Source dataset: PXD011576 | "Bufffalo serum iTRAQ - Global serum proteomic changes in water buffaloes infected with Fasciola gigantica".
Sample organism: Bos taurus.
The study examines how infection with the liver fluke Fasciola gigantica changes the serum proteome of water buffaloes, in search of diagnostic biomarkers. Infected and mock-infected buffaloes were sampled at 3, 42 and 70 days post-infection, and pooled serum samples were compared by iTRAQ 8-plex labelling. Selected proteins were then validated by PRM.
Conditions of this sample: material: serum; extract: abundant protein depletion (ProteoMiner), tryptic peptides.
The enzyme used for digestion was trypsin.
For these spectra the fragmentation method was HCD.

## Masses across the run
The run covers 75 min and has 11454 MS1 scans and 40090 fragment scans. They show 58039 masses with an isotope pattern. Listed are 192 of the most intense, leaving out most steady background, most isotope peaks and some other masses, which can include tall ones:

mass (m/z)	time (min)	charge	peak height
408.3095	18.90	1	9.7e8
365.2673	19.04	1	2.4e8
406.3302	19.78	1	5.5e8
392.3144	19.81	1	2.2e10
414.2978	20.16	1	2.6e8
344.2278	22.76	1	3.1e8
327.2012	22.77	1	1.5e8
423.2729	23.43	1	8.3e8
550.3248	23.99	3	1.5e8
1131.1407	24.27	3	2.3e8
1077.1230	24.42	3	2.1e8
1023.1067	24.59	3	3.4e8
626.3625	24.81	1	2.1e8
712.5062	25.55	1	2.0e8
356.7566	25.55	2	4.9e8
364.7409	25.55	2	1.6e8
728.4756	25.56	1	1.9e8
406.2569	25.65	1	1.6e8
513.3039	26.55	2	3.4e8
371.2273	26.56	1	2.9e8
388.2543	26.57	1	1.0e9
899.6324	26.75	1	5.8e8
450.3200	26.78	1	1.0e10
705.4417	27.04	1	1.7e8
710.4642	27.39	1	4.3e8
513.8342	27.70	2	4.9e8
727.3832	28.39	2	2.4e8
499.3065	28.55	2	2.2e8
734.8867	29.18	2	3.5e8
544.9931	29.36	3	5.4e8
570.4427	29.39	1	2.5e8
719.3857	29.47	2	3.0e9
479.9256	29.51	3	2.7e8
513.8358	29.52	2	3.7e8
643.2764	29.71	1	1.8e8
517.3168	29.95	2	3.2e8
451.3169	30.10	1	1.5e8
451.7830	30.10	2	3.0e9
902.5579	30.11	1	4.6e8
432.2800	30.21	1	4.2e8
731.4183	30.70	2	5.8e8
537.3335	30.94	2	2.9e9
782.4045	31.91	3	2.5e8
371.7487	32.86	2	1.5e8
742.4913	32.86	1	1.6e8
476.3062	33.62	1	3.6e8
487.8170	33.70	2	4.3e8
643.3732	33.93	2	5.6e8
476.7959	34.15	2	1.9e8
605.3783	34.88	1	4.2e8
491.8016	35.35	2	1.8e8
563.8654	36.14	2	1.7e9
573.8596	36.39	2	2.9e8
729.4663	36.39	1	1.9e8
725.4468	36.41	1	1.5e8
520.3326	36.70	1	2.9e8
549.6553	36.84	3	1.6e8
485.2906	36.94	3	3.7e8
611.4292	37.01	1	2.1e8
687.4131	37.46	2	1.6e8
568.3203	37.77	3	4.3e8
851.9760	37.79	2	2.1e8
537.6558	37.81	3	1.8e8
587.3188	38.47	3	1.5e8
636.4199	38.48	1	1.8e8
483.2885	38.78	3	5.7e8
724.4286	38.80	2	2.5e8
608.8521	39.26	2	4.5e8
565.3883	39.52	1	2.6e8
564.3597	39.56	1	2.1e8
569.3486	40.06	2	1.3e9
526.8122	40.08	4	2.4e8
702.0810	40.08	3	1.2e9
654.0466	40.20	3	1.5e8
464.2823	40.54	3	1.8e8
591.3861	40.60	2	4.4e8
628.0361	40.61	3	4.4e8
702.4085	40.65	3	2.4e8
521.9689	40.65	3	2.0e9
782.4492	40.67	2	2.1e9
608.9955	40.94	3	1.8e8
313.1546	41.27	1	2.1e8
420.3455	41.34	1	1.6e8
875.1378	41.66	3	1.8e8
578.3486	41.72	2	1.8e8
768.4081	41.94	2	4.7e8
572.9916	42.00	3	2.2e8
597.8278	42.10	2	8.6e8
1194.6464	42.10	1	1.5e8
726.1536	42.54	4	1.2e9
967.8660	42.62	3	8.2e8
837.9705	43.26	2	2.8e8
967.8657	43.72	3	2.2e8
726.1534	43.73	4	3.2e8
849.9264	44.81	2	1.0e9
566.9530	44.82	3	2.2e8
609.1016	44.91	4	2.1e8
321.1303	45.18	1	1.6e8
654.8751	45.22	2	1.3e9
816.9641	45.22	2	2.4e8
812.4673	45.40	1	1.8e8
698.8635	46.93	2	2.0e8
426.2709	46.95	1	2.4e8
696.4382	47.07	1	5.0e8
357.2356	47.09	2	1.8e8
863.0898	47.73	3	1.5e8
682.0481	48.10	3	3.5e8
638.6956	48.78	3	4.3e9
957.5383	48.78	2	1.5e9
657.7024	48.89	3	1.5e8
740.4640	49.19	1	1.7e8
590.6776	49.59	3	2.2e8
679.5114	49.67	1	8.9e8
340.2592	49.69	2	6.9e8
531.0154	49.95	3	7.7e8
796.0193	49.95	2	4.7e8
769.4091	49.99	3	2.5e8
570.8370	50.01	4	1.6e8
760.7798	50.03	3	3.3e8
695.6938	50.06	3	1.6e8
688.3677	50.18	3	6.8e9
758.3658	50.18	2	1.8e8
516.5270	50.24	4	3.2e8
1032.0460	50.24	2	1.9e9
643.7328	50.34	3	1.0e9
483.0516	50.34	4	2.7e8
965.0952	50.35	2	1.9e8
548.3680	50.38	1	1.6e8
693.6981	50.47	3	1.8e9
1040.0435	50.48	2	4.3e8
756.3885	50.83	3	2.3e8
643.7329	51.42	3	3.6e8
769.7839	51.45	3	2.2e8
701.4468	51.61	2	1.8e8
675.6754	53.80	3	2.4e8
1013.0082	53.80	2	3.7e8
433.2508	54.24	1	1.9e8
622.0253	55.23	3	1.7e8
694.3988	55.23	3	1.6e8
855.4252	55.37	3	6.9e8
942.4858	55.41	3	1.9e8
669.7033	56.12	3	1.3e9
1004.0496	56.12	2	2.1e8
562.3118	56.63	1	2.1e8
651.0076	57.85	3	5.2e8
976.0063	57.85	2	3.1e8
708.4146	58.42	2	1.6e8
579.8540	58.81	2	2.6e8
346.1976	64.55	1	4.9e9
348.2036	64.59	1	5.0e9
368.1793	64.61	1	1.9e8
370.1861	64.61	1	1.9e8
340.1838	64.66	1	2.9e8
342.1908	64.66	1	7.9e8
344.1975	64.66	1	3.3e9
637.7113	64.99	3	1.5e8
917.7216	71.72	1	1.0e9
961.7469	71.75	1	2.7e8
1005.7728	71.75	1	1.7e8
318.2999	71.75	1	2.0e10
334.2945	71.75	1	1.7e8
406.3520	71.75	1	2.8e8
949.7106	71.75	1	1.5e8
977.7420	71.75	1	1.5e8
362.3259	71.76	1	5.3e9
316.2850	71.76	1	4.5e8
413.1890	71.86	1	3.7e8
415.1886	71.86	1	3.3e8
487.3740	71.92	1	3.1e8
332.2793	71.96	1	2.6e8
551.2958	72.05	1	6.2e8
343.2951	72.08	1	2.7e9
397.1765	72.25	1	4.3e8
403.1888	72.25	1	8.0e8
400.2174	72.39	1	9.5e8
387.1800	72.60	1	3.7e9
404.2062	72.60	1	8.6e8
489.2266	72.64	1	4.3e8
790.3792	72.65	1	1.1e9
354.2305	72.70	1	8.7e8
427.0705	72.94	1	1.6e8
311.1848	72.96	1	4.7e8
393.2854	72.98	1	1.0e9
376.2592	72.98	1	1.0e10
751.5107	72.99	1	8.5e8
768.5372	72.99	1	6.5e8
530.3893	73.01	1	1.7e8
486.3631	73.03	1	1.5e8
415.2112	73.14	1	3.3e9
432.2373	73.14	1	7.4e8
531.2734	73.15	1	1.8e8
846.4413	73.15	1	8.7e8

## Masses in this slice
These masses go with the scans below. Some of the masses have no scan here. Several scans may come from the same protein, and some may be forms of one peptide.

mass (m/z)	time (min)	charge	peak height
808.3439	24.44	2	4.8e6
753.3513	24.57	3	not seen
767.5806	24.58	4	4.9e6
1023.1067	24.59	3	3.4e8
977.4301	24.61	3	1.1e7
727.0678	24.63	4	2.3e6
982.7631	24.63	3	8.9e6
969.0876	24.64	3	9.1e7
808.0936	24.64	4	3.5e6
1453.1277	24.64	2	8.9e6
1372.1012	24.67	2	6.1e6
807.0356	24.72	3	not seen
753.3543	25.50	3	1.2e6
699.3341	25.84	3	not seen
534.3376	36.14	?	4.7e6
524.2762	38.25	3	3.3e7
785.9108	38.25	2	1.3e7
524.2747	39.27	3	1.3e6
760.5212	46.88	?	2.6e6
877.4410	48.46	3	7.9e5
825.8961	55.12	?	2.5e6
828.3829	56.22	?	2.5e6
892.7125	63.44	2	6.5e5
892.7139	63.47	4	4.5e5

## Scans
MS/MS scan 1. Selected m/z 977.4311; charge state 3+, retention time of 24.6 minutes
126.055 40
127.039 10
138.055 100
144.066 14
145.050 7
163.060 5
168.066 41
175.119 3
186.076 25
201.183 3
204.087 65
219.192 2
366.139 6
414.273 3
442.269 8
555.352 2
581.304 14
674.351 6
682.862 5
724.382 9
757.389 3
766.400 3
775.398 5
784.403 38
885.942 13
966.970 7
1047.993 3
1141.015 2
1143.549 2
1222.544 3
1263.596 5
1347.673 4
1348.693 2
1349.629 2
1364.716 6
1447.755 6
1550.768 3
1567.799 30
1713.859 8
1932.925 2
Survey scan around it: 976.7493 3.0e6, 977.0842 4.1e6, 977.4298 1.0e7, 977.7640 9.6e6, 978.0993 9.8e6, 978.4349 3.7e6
Fragment assignments:
m/z 175.119: y1
m/z 581.304: y5
m/z 442.269: b1
m/z 555.352: b2
m/z 766.400: b4-H2O
m/z 414.273: a1
m/z 138.055: ox HexNAc fragment
m/z 144.066: ox HexNAc fragment
m/z 168.066: ox HexNAc-2H2O
m/z 186.076: ox HexNAc-H2O
m/z 204.087: ox HexNAc
m/z 366.139: ox HexHexNAc
m/z 682.862: Y0^2
m/z 784.403: Y1^2
m/z 885.942: Y2^2
m/z 966.970: Y3^2
m/z 1047.993: Y4^2
m/z 1364.716: Y0
m/z 1567.799: Y1
m/z 1713.859: Y1+Fuc
m/z 1932.925: Y3
Putative peptide: (itraq8)-HLN(HexNAc3Hex5Fuc1)DTFSAR
Match confidence: 90%
Alternative assignments: nothing close

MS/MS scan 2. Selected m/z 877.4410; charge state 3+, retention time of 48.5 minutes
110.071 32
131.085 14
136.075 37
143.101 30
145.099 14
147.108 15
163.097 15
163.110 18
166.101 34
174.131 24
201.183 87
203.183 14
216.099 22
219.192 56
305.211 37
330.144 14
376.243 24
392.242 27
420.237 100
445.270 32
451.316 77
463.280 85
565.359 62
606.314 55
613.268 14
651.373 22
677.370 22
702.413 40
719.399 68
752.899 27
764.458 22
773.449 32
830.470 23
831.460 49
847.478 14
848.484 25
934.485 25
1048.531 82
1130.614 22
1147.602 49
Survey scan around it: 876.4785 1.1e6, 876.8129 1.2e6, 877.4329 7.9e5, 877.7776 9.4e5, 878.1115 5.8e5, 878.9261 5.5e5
Fragment assignments:
m/z 451.316: y1
m/z 565.359: y2
m/z 702.413: y3
m/z 831.460: y4
m/z 420.237: b1
m/z 606.314: b2
m/z 719.399: b3
m/z 934.485: b5
m/z 1048.531: b6
m/z 1147.602: b7
m/z 392.242: a1
m/z 216.099: int(SQ)
m/z 110.071: imm(H)
m/z 136.075: imm(Y)
m/z 305.211: tag ion
Putative peptide: [+304.2054]-DWLSQNVYTC[+58.0055]QVEHNK[+304.2054]
Match confidence: 90%
Alternative assignments: nothing close

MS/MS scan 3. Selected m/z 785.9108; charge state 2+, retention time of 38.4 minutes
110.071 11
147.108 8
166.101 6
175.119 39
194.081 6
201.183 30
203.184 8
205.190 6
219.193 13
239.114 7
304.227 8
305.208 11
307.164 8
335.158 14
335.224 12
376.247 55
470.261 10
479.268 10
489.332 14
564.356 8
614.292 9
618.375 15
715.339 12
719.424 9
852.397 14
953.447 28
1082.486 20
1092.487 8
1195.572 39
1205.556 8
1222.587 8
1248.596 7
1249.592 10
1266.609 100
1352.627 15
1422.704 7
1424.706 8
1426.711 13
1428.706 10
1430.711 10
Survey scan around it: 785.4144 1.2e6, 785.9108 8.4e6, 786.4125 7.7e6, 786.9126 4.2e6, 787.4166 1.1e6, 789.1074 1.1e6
Fragment assignments:
m/z 175.119: y1
m/z 614.292: y4
m/z 715.339: y5
m/z 852.397: y6
m/z 953.447: y7
m/z 1082.486: y8
m/z 1195.572: y9
m/z 376.247: b1
m/z 489.332: b2
m/z 618.375: b3
m/z 719.424: b4
m/z 479.268: b6^2
m/z 470.261: b6-H2O^2
m/z 239.114: int(TH)
m/z 110.071: imm(H)
Putative peptide: (itraq8)-ALETHTYFER
Match confidence: 99%
Alternative assignments: nothing close

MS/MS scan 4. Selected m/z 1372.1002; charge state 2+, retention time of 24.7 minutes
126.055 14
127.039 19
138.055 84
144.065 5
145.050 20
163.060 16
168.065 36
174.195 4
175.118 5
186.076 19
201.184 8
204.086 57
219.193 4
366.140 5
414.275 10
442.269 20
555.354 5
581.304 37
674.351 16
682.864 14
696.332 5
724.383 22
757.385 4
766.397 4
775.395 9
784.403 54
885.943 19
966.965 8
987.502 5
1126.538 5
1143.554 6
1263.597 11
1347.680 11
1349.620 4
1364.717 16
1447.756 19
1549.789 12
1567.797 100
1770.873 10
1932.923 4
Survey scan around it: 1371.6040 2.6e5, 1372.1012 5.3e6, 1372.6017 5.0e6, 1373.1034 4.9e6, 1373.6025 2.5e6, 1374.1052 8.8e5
Fragment assignments:
m/z 175.118: y1
m/z 581.304: y5
m/z 696.332: y6
m/z 442.269: b1
m/z 555.354: b2
m/z 414.275: a1
m/z 138.055: ox HexNAc fragment
m/z 144.065: ox HexNAc fragment
m/z 168.065: ox HexNAc-2H2O
m/z 186.076: ox HexNAc-H2O
m/z 204.086: ox HexNAc
m/z 366.140: ox HexHexNAc
m/z 682.864: Y0^2
m/z 784.403: Y1^2
m/z 885.943: Y2^2
m/z 966.965: Y3^2
m/z 1364.717: Y0
m/z 1567.797: Y1
m/z 1770.873: Y2
m/z 1932.923: Y3
Putative peptide: (itraq8)-HLN(HexNAc2Hex6)DTFSAR
Match confidence: 90%
Alternative assignments: nothing close

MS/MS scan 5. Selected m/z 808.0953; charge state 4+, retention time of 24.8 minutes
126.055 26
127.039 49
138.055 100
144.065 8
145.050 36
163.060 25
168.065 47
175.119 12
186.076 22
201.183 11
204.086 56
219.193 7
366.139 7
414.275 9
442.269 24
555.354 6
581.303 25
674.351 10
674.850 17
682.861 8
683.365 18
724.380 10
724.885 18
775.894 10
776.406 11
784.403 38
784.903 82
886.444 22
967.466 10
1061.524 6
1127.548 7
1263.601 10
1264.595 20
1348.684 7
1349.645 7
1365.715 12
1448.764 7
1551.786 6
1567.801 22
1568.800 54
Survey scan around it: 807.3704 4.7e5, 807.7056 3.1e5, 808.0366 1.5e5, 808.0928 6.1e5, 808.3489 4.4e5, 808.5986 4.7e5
Fragment assignments:
m/z 175.119: y1
m/z 581.303: y5
m/z 442.269: b1
m/z 555.354: b2
m/z 414.275: a1
m/z 138.055: ox HexNAc fragment
m/z 144.065: ox HexNAc fragment
m/z 168.065: ox HexNAc-2H2O
m/z 186.076: ox HexNAc-H2O
m/z 204.086: ox HexNAc
m/z 366.139: ox HexHexNAc
m/z 682.861: Y0^2
m/z 784.403: Y1^2
m/z 1567.801: Y1
Putative peptide: (itraq8)-HLN(HexNAc2Hex9)DTFSAR
Match confidence: 90%
Alternative assignments: nothing close

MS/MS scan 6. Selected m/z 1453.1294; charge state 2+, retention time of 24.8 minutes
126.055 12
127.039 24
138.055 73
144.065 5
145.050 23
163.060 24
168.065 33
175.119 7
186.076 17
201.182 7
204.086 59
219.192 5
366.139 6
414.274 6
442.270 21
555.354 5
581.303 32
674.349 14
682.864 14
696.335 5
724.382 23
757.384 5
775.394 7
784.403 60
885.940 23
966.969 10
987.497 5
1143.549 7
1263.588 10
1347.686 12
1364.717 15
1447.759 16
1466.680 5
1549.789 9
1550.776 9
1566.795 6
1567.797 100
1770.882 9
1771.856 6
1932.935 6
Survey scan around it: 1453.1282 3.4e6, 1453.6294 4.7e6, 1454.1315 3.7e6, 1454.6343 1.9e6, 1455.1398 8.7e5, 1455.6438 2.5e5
Fragment assignments:
m/z 175.119: y1
m/z 581.303: y5
m/z 696.335: y6
m/z 442.270: b1
m/z 555.354: b2
m/z 414.274: a1
m/z 138.055: ox HexNAc fragment
m/z 144.065: ox HexNAc fragment
m/z 168.065: ox HexNAc-2H2O
m/z 186.076: ox HexNAc-H2O
m/z 204.086: ox HexNAc
m/z 366.139: ox HexHexNAc
m/z 682.864: Y0^2
m/z 784.403: Y1^2
m/z 885.940: Y2^2
m/z 966.969: Y3^2
m/z 1364.717: Y0
m/z 1567.797: Y1
m/z 1770.882: Y2
m/z 1932.935: Y3
Putative peptide: (itraq8)-HLN(HexNAc2Hex7)DTFSAR
Match confidence: 90%
Alternative assignments: nothing close

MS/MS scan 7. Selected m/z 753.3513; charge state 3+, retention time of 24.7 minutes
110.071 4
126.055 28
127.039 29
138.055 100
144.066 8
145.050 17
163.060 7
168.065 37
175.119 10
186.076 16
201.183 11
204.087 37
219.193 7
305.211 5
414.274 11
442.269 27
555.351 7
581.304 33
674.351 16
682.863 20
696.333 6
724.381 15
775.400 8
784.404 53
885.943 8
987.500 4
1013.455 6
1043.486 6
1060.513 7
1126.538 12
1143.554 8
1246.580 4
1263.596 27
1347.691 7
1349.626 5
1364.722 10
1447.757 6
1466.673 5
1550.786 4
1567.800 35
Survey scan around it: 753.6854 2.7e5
Fragment assignments:
m/z 175.119: y1
m/z 581.304: y5
m/z 696.333: y6
m/z 442.269: b1
m/z 555.351: b2
m/z 414.274: a1
m/z 138.055: ox HexNAc fragment
m/z 144.066: ox HexNAc fragment
m/z 168.065: ox HexNAc-2H2O
m/z 186.076: ox HexNAc-H2O
m/z 204.087: ox HexNAc
m/z 682.863: Y0^2
m/z 784.404: Y1^2
m/z 885.943: Y2^2
m/z 1364.722: Y0
m/z 1567.800: Y1
m/z 110.071: imm(H)
m/z 305.211: tag ion
Putative peptide: (itraq8)-HLN(HexNAc2Hex3)DTFSAR at M+1
Match confidence: 90%
Alternative assignments: nothing close

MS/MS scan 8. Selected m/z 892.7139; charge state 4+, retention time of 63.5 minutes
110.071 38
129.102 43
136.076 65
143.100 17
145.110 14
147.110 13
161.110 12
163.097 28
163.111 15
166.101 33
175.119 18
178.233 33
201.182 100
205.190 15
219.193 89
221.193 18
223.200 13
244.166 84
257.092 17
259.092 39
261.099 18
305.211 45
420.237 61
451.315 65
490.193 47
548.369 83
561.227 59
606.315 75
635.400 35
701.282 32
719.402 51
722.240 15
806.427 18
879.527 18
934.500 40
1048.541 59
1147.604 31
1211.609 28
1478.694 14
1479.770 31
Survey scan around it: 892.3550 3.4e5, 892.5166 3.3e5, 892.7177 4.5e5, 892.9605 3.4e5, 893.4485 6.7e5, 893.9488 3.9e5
Compared with scan 2, the neutral mass is about 937.53 Da heavier. Recurring here: scan 2's b1, b2, b3, b5, b6, b7 and y1.
Fragment assignments:
m/z 451.315: y1
m/z 420.237: b1
m/z 606.315: b2
m/z 719.402: b3
m/z 806.427: b4
m/z 934.500: b5
m/z 1048.541: b6
m/z 1147.604: b7
m/z 490.193: int(TC[+58.0055]QV)
m/z 110.071: imm(H)
m/z 136.076: imm(Y)
m/z 305.211: tag ion
Putative peptide: [+304.2054]-DWLSQNVYTC[+58.0055]QVEHNK[+304.2054]ETFQK[+304.2054]
Match confidence: 90%
Alternative assignments: nothing close

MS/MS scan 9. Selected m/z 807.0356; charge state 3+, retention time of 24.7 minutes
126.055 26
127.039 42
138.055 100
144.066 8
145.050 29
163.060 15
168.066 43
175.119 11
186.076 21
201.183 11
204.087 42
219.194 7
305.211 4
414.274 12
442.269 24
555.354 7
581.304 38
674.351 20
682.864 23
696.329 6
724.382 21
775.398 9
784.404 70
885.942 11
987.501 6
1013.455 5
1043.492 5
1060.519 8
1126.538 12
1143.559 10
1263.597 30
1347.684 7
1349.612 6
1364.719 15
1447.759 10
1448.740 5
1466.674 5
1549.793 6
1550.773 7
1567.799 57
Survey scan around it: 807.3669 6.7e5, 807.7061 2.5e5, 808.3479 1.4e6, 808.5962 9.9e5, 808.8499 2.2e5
Fragment assignments:
m/z 175.119: y1
m/z 581.304: y5
m/z 696.329: y6
m/z 442.269: b1
m/z 555.354: b2
m/z 414.274: a1
m/z 138.055: ox HexNAc fragment
m/z 144.066: ox HexNAc fragment
m/z 168.066: ox HexNAc-2H2O
m/z 186.076: ox HexNAc-H2O
m/z 204.087: ox HexNAc
m/z 682.864: Y0^2
m/z 784.404: Y1^2
m/z 885.942: Y2^2
m/z 1364.719: Y0
m/z 1567.799: Y1
m/z 305.211: tag ion
Putative peptide: (itraq8)-HLN(HexNAc2Hex4)DTFSAR
Match confidence: 90%
Alternative assignments: nothing close

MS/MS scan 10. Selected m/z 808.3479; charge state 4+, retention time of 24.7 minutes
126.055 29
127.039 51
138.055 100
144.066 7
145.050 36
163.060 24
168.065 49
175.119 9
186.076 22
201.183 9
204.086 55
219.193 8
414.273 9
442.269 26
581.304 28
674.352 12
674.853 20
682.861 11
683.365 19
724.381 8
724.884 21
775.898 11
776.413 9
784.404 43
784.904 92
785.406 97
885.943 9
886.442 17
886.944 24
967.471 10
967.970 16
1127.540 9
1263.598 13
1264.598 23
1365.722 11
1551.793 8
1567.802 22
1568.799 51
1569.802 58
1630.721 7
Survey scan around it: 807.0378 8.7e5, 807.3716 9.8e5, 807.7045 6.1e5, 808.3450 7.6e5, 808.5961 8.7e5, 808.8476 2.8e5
Fragment assignments:
m/z 175.119: y1
m/z 581.304: y5
m/z 442.269: b1
m/z 414.273: a1
m/z 138.055: ox HexNAc fragment
m/z 144.066: ox HexNAc fragment
m/z 168.065: ox HexNAc-2H2O
m/z 186.076: ox HexNAc-H2O
m/z 204.086: ox HexNAc
m/z 682.861: Y0^2
m/z 784.404: Y1^2
m/z 885.943: Y2^2
m/z 1567.802: Y1
m/z 683.365: Y0^2 M+1
m/z 784.904: Y1^2 M+1
m/z 785.406: Y1^2 M+2
m/z 886.442: Y2^2 M+1
m/z 886.944: Y2^2 M+2
m/z 1568.799: Y1 M+1
m/z 1569.802: Y1 M+2
Putative peptide: (itraq8)-HLN(HexNAc2Hex9)DTFSAR at M+1
Match confidence: 90%
Alternative assignments: nothing close

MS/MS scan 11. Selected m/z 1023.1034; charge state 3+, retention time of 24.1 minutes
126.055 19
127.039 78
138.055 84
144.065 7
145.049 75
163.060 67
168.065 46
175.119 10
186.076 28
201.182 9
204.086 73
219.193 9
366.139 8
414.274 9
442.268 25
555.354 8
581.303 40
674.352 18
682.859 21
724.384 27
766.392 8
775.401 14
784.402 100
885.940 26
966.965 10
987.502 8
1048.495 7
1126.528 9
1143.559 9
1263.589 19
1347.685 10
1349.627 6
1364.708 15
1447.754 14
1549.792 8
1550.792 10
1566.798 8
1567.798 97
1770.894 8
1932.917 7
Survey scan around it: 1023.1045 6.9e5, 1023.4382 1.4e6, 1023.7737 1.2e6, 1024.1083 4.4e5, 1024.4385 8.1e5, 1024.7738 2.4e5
Fragment assignments:
m/z 175.119: y1
m/z 581.303: y5
m/z 442.268: b1
m/z 555.354: b2
m/z 414.274: a1
m/z 138.055: ox HexNAc fragment
m/z 144.065: ox HexNAc fragment
m/z 168.065: ox HexNAc-2H2O
m/z 186.076: ox HexNAc-H2O
m/z 204.086: ox HexNAc
m/z 366.139: ox HexHexNAc
m/z 682.859: Y0^2
m/z 784.402: Y1^2
m/z 885.940: Y2^2
m/z 966.965: Y3^2
m/z 1364.708: Y0
m/z 1567.798: Y1
m/z 1770.894: Y2
m/z 1932.917: Y3
Putative peptide: (itraq8)-HLN(HexNAc2Hex8)DTFSAR
Match confidence: 90%
Alternative assignments: nothing close

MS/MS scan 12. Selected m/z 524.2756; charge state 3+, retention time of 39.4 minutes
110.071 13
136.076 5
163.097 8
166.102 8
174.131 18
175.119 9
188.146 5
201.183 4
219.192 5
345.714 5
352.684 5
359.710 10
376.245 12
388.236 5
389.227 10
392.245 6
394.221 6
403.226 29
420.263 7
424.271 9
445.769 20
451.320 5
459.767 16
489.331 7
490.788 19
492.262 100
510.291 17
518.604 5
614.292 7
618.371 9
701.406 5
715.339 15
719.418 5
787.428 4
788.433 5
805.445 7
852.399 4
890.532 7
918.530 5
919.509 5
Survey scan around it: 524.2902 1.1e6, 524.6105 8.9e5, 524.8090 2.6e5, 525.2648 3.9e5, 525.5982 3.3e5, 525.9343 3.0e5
The same neutral mass as scan 3, at another charge. Recurring here: that scan's b1, b2, b3, b4, y1, y4, y5 and y6.
Fragment assignments:
m/z 175.119: y1
m/z 614.292: y4
m/z 715.339: y5
m/z 852.399: y6
m/z 376.245: b1
m/z 489.331: b2
m/z 618.371: b3
m/z 719.418: b4
m/z 701.406: b4-H2O
m/z 518.604: precursor-NH3^3
m/z 110.071: imm(H)
m/z 136.076: imm(Y)
Putative peptide: (itraq8)-ALETHTYFER
Match confidence: 99%
Alternative assignments: nothing close

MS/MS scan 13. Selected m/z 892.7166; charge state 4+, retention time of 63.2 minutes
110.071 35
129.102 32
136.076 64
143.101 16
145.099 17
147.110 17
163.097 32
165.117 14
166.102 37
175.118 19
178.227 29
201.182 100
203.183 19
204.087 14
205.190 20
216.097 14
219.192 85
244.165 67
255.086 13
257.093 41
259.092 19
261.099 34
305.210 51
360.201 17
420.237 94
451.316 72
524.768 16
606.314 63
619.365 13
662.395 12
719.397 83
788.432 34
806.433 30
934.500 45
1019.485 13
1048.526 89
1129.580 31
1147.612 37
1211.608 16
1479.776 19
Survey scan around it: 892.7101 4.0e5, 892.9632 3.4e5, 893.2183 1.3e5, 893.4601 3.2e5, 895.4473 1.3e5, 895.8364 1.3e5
The same precursor as scan 8 and at about the same time. Recurring here: that scan's b1, b2, b3, b4, b5, b6, b7 and y1.
Fragment assignments:
m/z 451.316: y1
m/z 1129.580: y13^2
m/z 420.237: b1
m/z 606.314: b2
m/z 719.397: b3
m/z 806.433: b4
m/z 934.500: b5
m/z 1048.526: b6
m/z 1147.612: b7
m/z 788.432: b4-H2O
m/z 216.097: int(SQ)
m/z 110.071: imm(H)
m/z 136.076: imm(Y)
m/z 305.210: tag ion
Putative peptide: [+304.2054]-DWLSQNVYTC[+58.0055]QVEHNK[+304.2054]ETFQK[+304.2054]
Match confidence: 90%
Alternative assignments: nothing close

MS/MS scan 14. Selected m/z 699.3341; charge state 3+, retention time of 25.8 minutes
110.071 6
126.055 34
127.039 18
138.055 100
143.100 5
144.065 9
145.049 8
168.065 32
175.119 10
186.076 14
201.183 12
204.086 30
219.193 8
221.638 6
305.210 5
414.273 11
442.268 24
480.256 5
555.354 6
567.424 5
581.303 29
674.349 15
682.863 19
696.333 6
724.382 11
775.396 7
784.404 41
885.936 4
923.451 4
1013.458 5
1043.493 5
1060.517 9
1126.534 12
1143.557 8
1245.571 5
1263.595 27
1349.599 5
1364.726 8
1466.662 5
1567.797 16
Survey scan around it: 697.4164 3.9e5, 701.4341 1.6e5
Fragment assignments:
m/z 175.119: y1
m/z 480.256: y4
m/z 581.303: y5
m/z 696.333: y6
m/z 923.451: y8
m/z 442.268: b1
m/z 221.638: b1^2
m/z 555.354: b2
m/z 414.273: a1
m/z 138.055: ox HexNAc fragment
m/z 144.065: ox HexNAc fragment
m/z 168.065: ox HexNAc-2H2O
m/z 186.076: ox HexNAc-H2O
m/z 204.086: ox HexNAc
m/z 682.863: Y0^2
m/z 784.404: Y1^2
m/z 885.936: Y2^2
m/z 1364.726: Y0
m/z 1567.797: Y1
m/z 110.071: imm(H)
m/z 305.210: tag ion
Putative peptide: (itraq8)-HLN(HexNAc2Hex2)DTFSAR at M+1
Match confidence: 90%
Alternative assignments: nothing close

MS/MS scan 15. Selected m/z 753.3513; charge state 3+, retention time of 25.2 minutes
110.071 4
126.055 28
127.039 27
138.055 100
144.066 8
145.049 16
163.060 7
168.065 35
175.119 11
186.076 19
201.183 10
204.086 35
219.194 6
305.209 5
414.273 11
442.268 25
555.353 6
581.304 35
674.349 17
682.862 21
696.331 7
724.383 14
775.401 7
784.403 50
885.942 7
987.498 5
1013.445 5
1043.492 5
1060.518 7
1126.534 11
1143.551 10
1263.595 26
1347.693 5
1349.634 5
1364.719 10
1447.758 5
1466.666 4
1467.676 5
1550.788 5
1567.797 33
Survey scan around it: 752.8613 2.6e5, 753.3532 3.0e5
Fragment assignments:
m/z 175.119: y1
m/z 581.304: y5
m/z 696.331: y6
m/z 442.268: b1
m/z 555.353: b2
m/z 414.273: a1
m/z 138.055: ox HexNAc fragment
m/z 144.066: ox HexNAc fragment
m/z 168.065: ox HexNAc-2H2O
m/z 186.076: ox HexNAc-H2O
m/z 204.086: ox HexNAc
m/z 682.862: Y0^2
m/z 784.403: Y1^2
m/z 885.942: Y2^2
m/z 1364.719: Y0
m/z 1567.797: Y1
m/z 110.071: imm(H)
Putative peptide: (itraq8)-HLN(HexNAc2Hex3)DTFSAR at M+1
Match confidence: 90%
Alternative assignments: nothing close

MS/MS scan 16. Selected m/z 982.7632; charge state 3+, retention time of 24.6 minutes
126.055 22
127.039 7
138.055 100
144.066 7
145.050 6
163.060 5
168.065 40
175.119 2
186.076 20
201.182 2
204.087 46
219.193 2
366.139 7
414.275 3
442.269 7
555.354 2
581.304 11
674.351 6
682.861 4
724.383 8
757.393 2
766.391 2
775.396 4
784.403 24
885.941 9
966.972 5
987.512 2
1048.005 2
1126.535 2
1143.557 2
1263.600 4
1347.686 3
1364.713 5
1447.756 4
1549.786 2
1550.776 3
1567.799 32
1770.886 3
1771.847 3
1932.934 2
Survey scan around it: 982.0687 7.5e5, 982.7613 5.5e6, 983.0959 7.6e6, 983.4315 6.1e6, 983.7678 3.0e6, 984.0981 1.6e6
Fragment assignments:
m/z 175.119: y1
m/z 581.304: y5
m/z 442.269: b1
m/z 555.354: b2
m/z 414.275: a1
m/z 138.055: ox HexNAc fragment
m/z 144.066: ox HexNAc fragment
m/z 168.065: ox HexNAc-2H2O
m/z 186.076: ox HexNAc-H2O
m/z 204.087: ox HexNAc
m/z 366.139: ox HexHexNAc
m/z 682.861: Y0^2
m/z 784.403: Y1^2
m/z 885.941: Y2^2
m/z 966.972: Y3^2
m/z 1048.005: Y4^2
m/z 1364.713: Y0
m/z 1567.799: Y1
m/z 1770.886: Y2
m/z 1932.934: Y3
Putative peptide: (itraq8)-HLN(HexNAc3Hex6)DTFSAR
Match confidence: 90%
Alternative assignments: nothing close

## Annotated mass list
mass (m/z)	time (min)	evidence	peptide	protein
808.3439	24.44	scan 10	(itraq8)-HLN(HexNAc2Hex9)DTFSAR at M+1	Ig mu chain C region (A0A3Q1M032)
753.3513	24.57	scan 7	(itraq8)-HLN(HexNAc2Hex3)DTFSAR at M+1	Ig mu chain C region (A0A3Q1M032)
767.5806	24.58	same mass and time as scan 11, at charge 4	(itraq8)-HLN(HexNAc2Hex8)DTFSAR	Ig mu chain C region (A0A3Q1M032)
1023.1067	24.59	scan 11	(itraq8)-HLN(HexNAc2Hex8)DTFSAR	Ig mu chain C region (A0A3Q1M032)
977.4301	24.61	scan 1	(itraq8)-HLN(HexNAc3Hex5Fuc1)DTFSAR	Ig mu chain C region (A0A3Q1M032)
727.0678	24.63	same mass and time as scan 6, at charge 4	(itraq8)-HLN(HexNAc2Hex7)DTFSAR	Ig mu chain C region (A0A3Q1M032)
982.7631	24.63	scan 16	(itraq8)-HLN(HexNAc3Hex6)DTFSAR	Ig mu chain C region (A0A3Q1M032)
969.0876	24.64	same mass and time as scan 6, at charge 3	(itraq8)-HLN(HexNAc2Hex7)DTFSAR	Ig mu chain C region (A0A3Q1M032)
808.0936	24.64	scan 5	(itraq8)-HLN(HexNAc2Hex9)DTFSAR	Ig mu chain C region (A0A3Q1M032)
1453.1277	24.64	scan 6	(itraq8)-HLN(HexNAc2Hex7)DTFSAR	Ig mu chain C region (A0A3Q1M032)
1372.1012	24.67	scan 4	(itraq8)-HLN(HexNAc2Hex6)DTFSAR	Ig mu chain C region (A0A3Q1M032)
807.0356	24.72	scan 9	(itraq8)-HLN(HexNAc2Hex4)DTFSAR	Ig mu chain C region (A0A3Q1M032)
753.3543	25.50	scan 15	(itraq8)-HLN(HexNAc2Hex3)DTFSAR at M+1	Ig mu chain C region (A0A3Q1M032)
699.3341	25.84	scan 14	(itraq8)-HLN(HexNAc2Hex2)DTFSAR at M+1	Ig mu chain C region (A0A3Q1M032)
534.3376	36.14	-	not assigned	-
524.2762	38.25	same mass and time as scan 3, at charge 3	(itraq8)-ALETHTYFER	Ig mu chain C region (A0A3Q1M032)
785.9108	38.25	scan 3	(itraq8)-ALETHTYFER	Ig mu chain C region (A0A3Q1M032)
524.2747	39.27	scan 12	(itraq8)-ALETHTYFER	Ig mu chain C region (A0A3Q1M032)
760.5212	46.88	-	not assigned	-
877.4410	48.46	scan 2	[+304.2054]-DWLSQNVYTC[+58.0055]QVEHNK[+304.2054]	Ig mu chain C region (A0A3Q1M032)
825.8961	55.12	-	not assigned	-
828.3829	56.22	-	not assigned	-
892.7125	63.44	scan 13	[+304.2054]-DWLSQNVYTC[+58.0055]QVEHNK[+304.2054]ETFQK[+304.2054]	Ig mu chain C region (A0A3Q1M032)
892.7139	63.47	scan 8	[+304.2054]-DWLSQNVYTC[+58.0055]QVEHNK[+304.2054]ETFQK[+304.2054]	Ig mu chain C region (A0A3Q1M032)

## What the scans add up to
- Scans 1, 2, 3, 4, 5, 6, 7, 8, 9, 10, 11, 12, 13, 14, 15 and 16: 4 peptides of Ig mu chain C region (A0A3Q1M032, Bos taurus). These scans cover residues 239-259 and 317-335 of its 503 residues.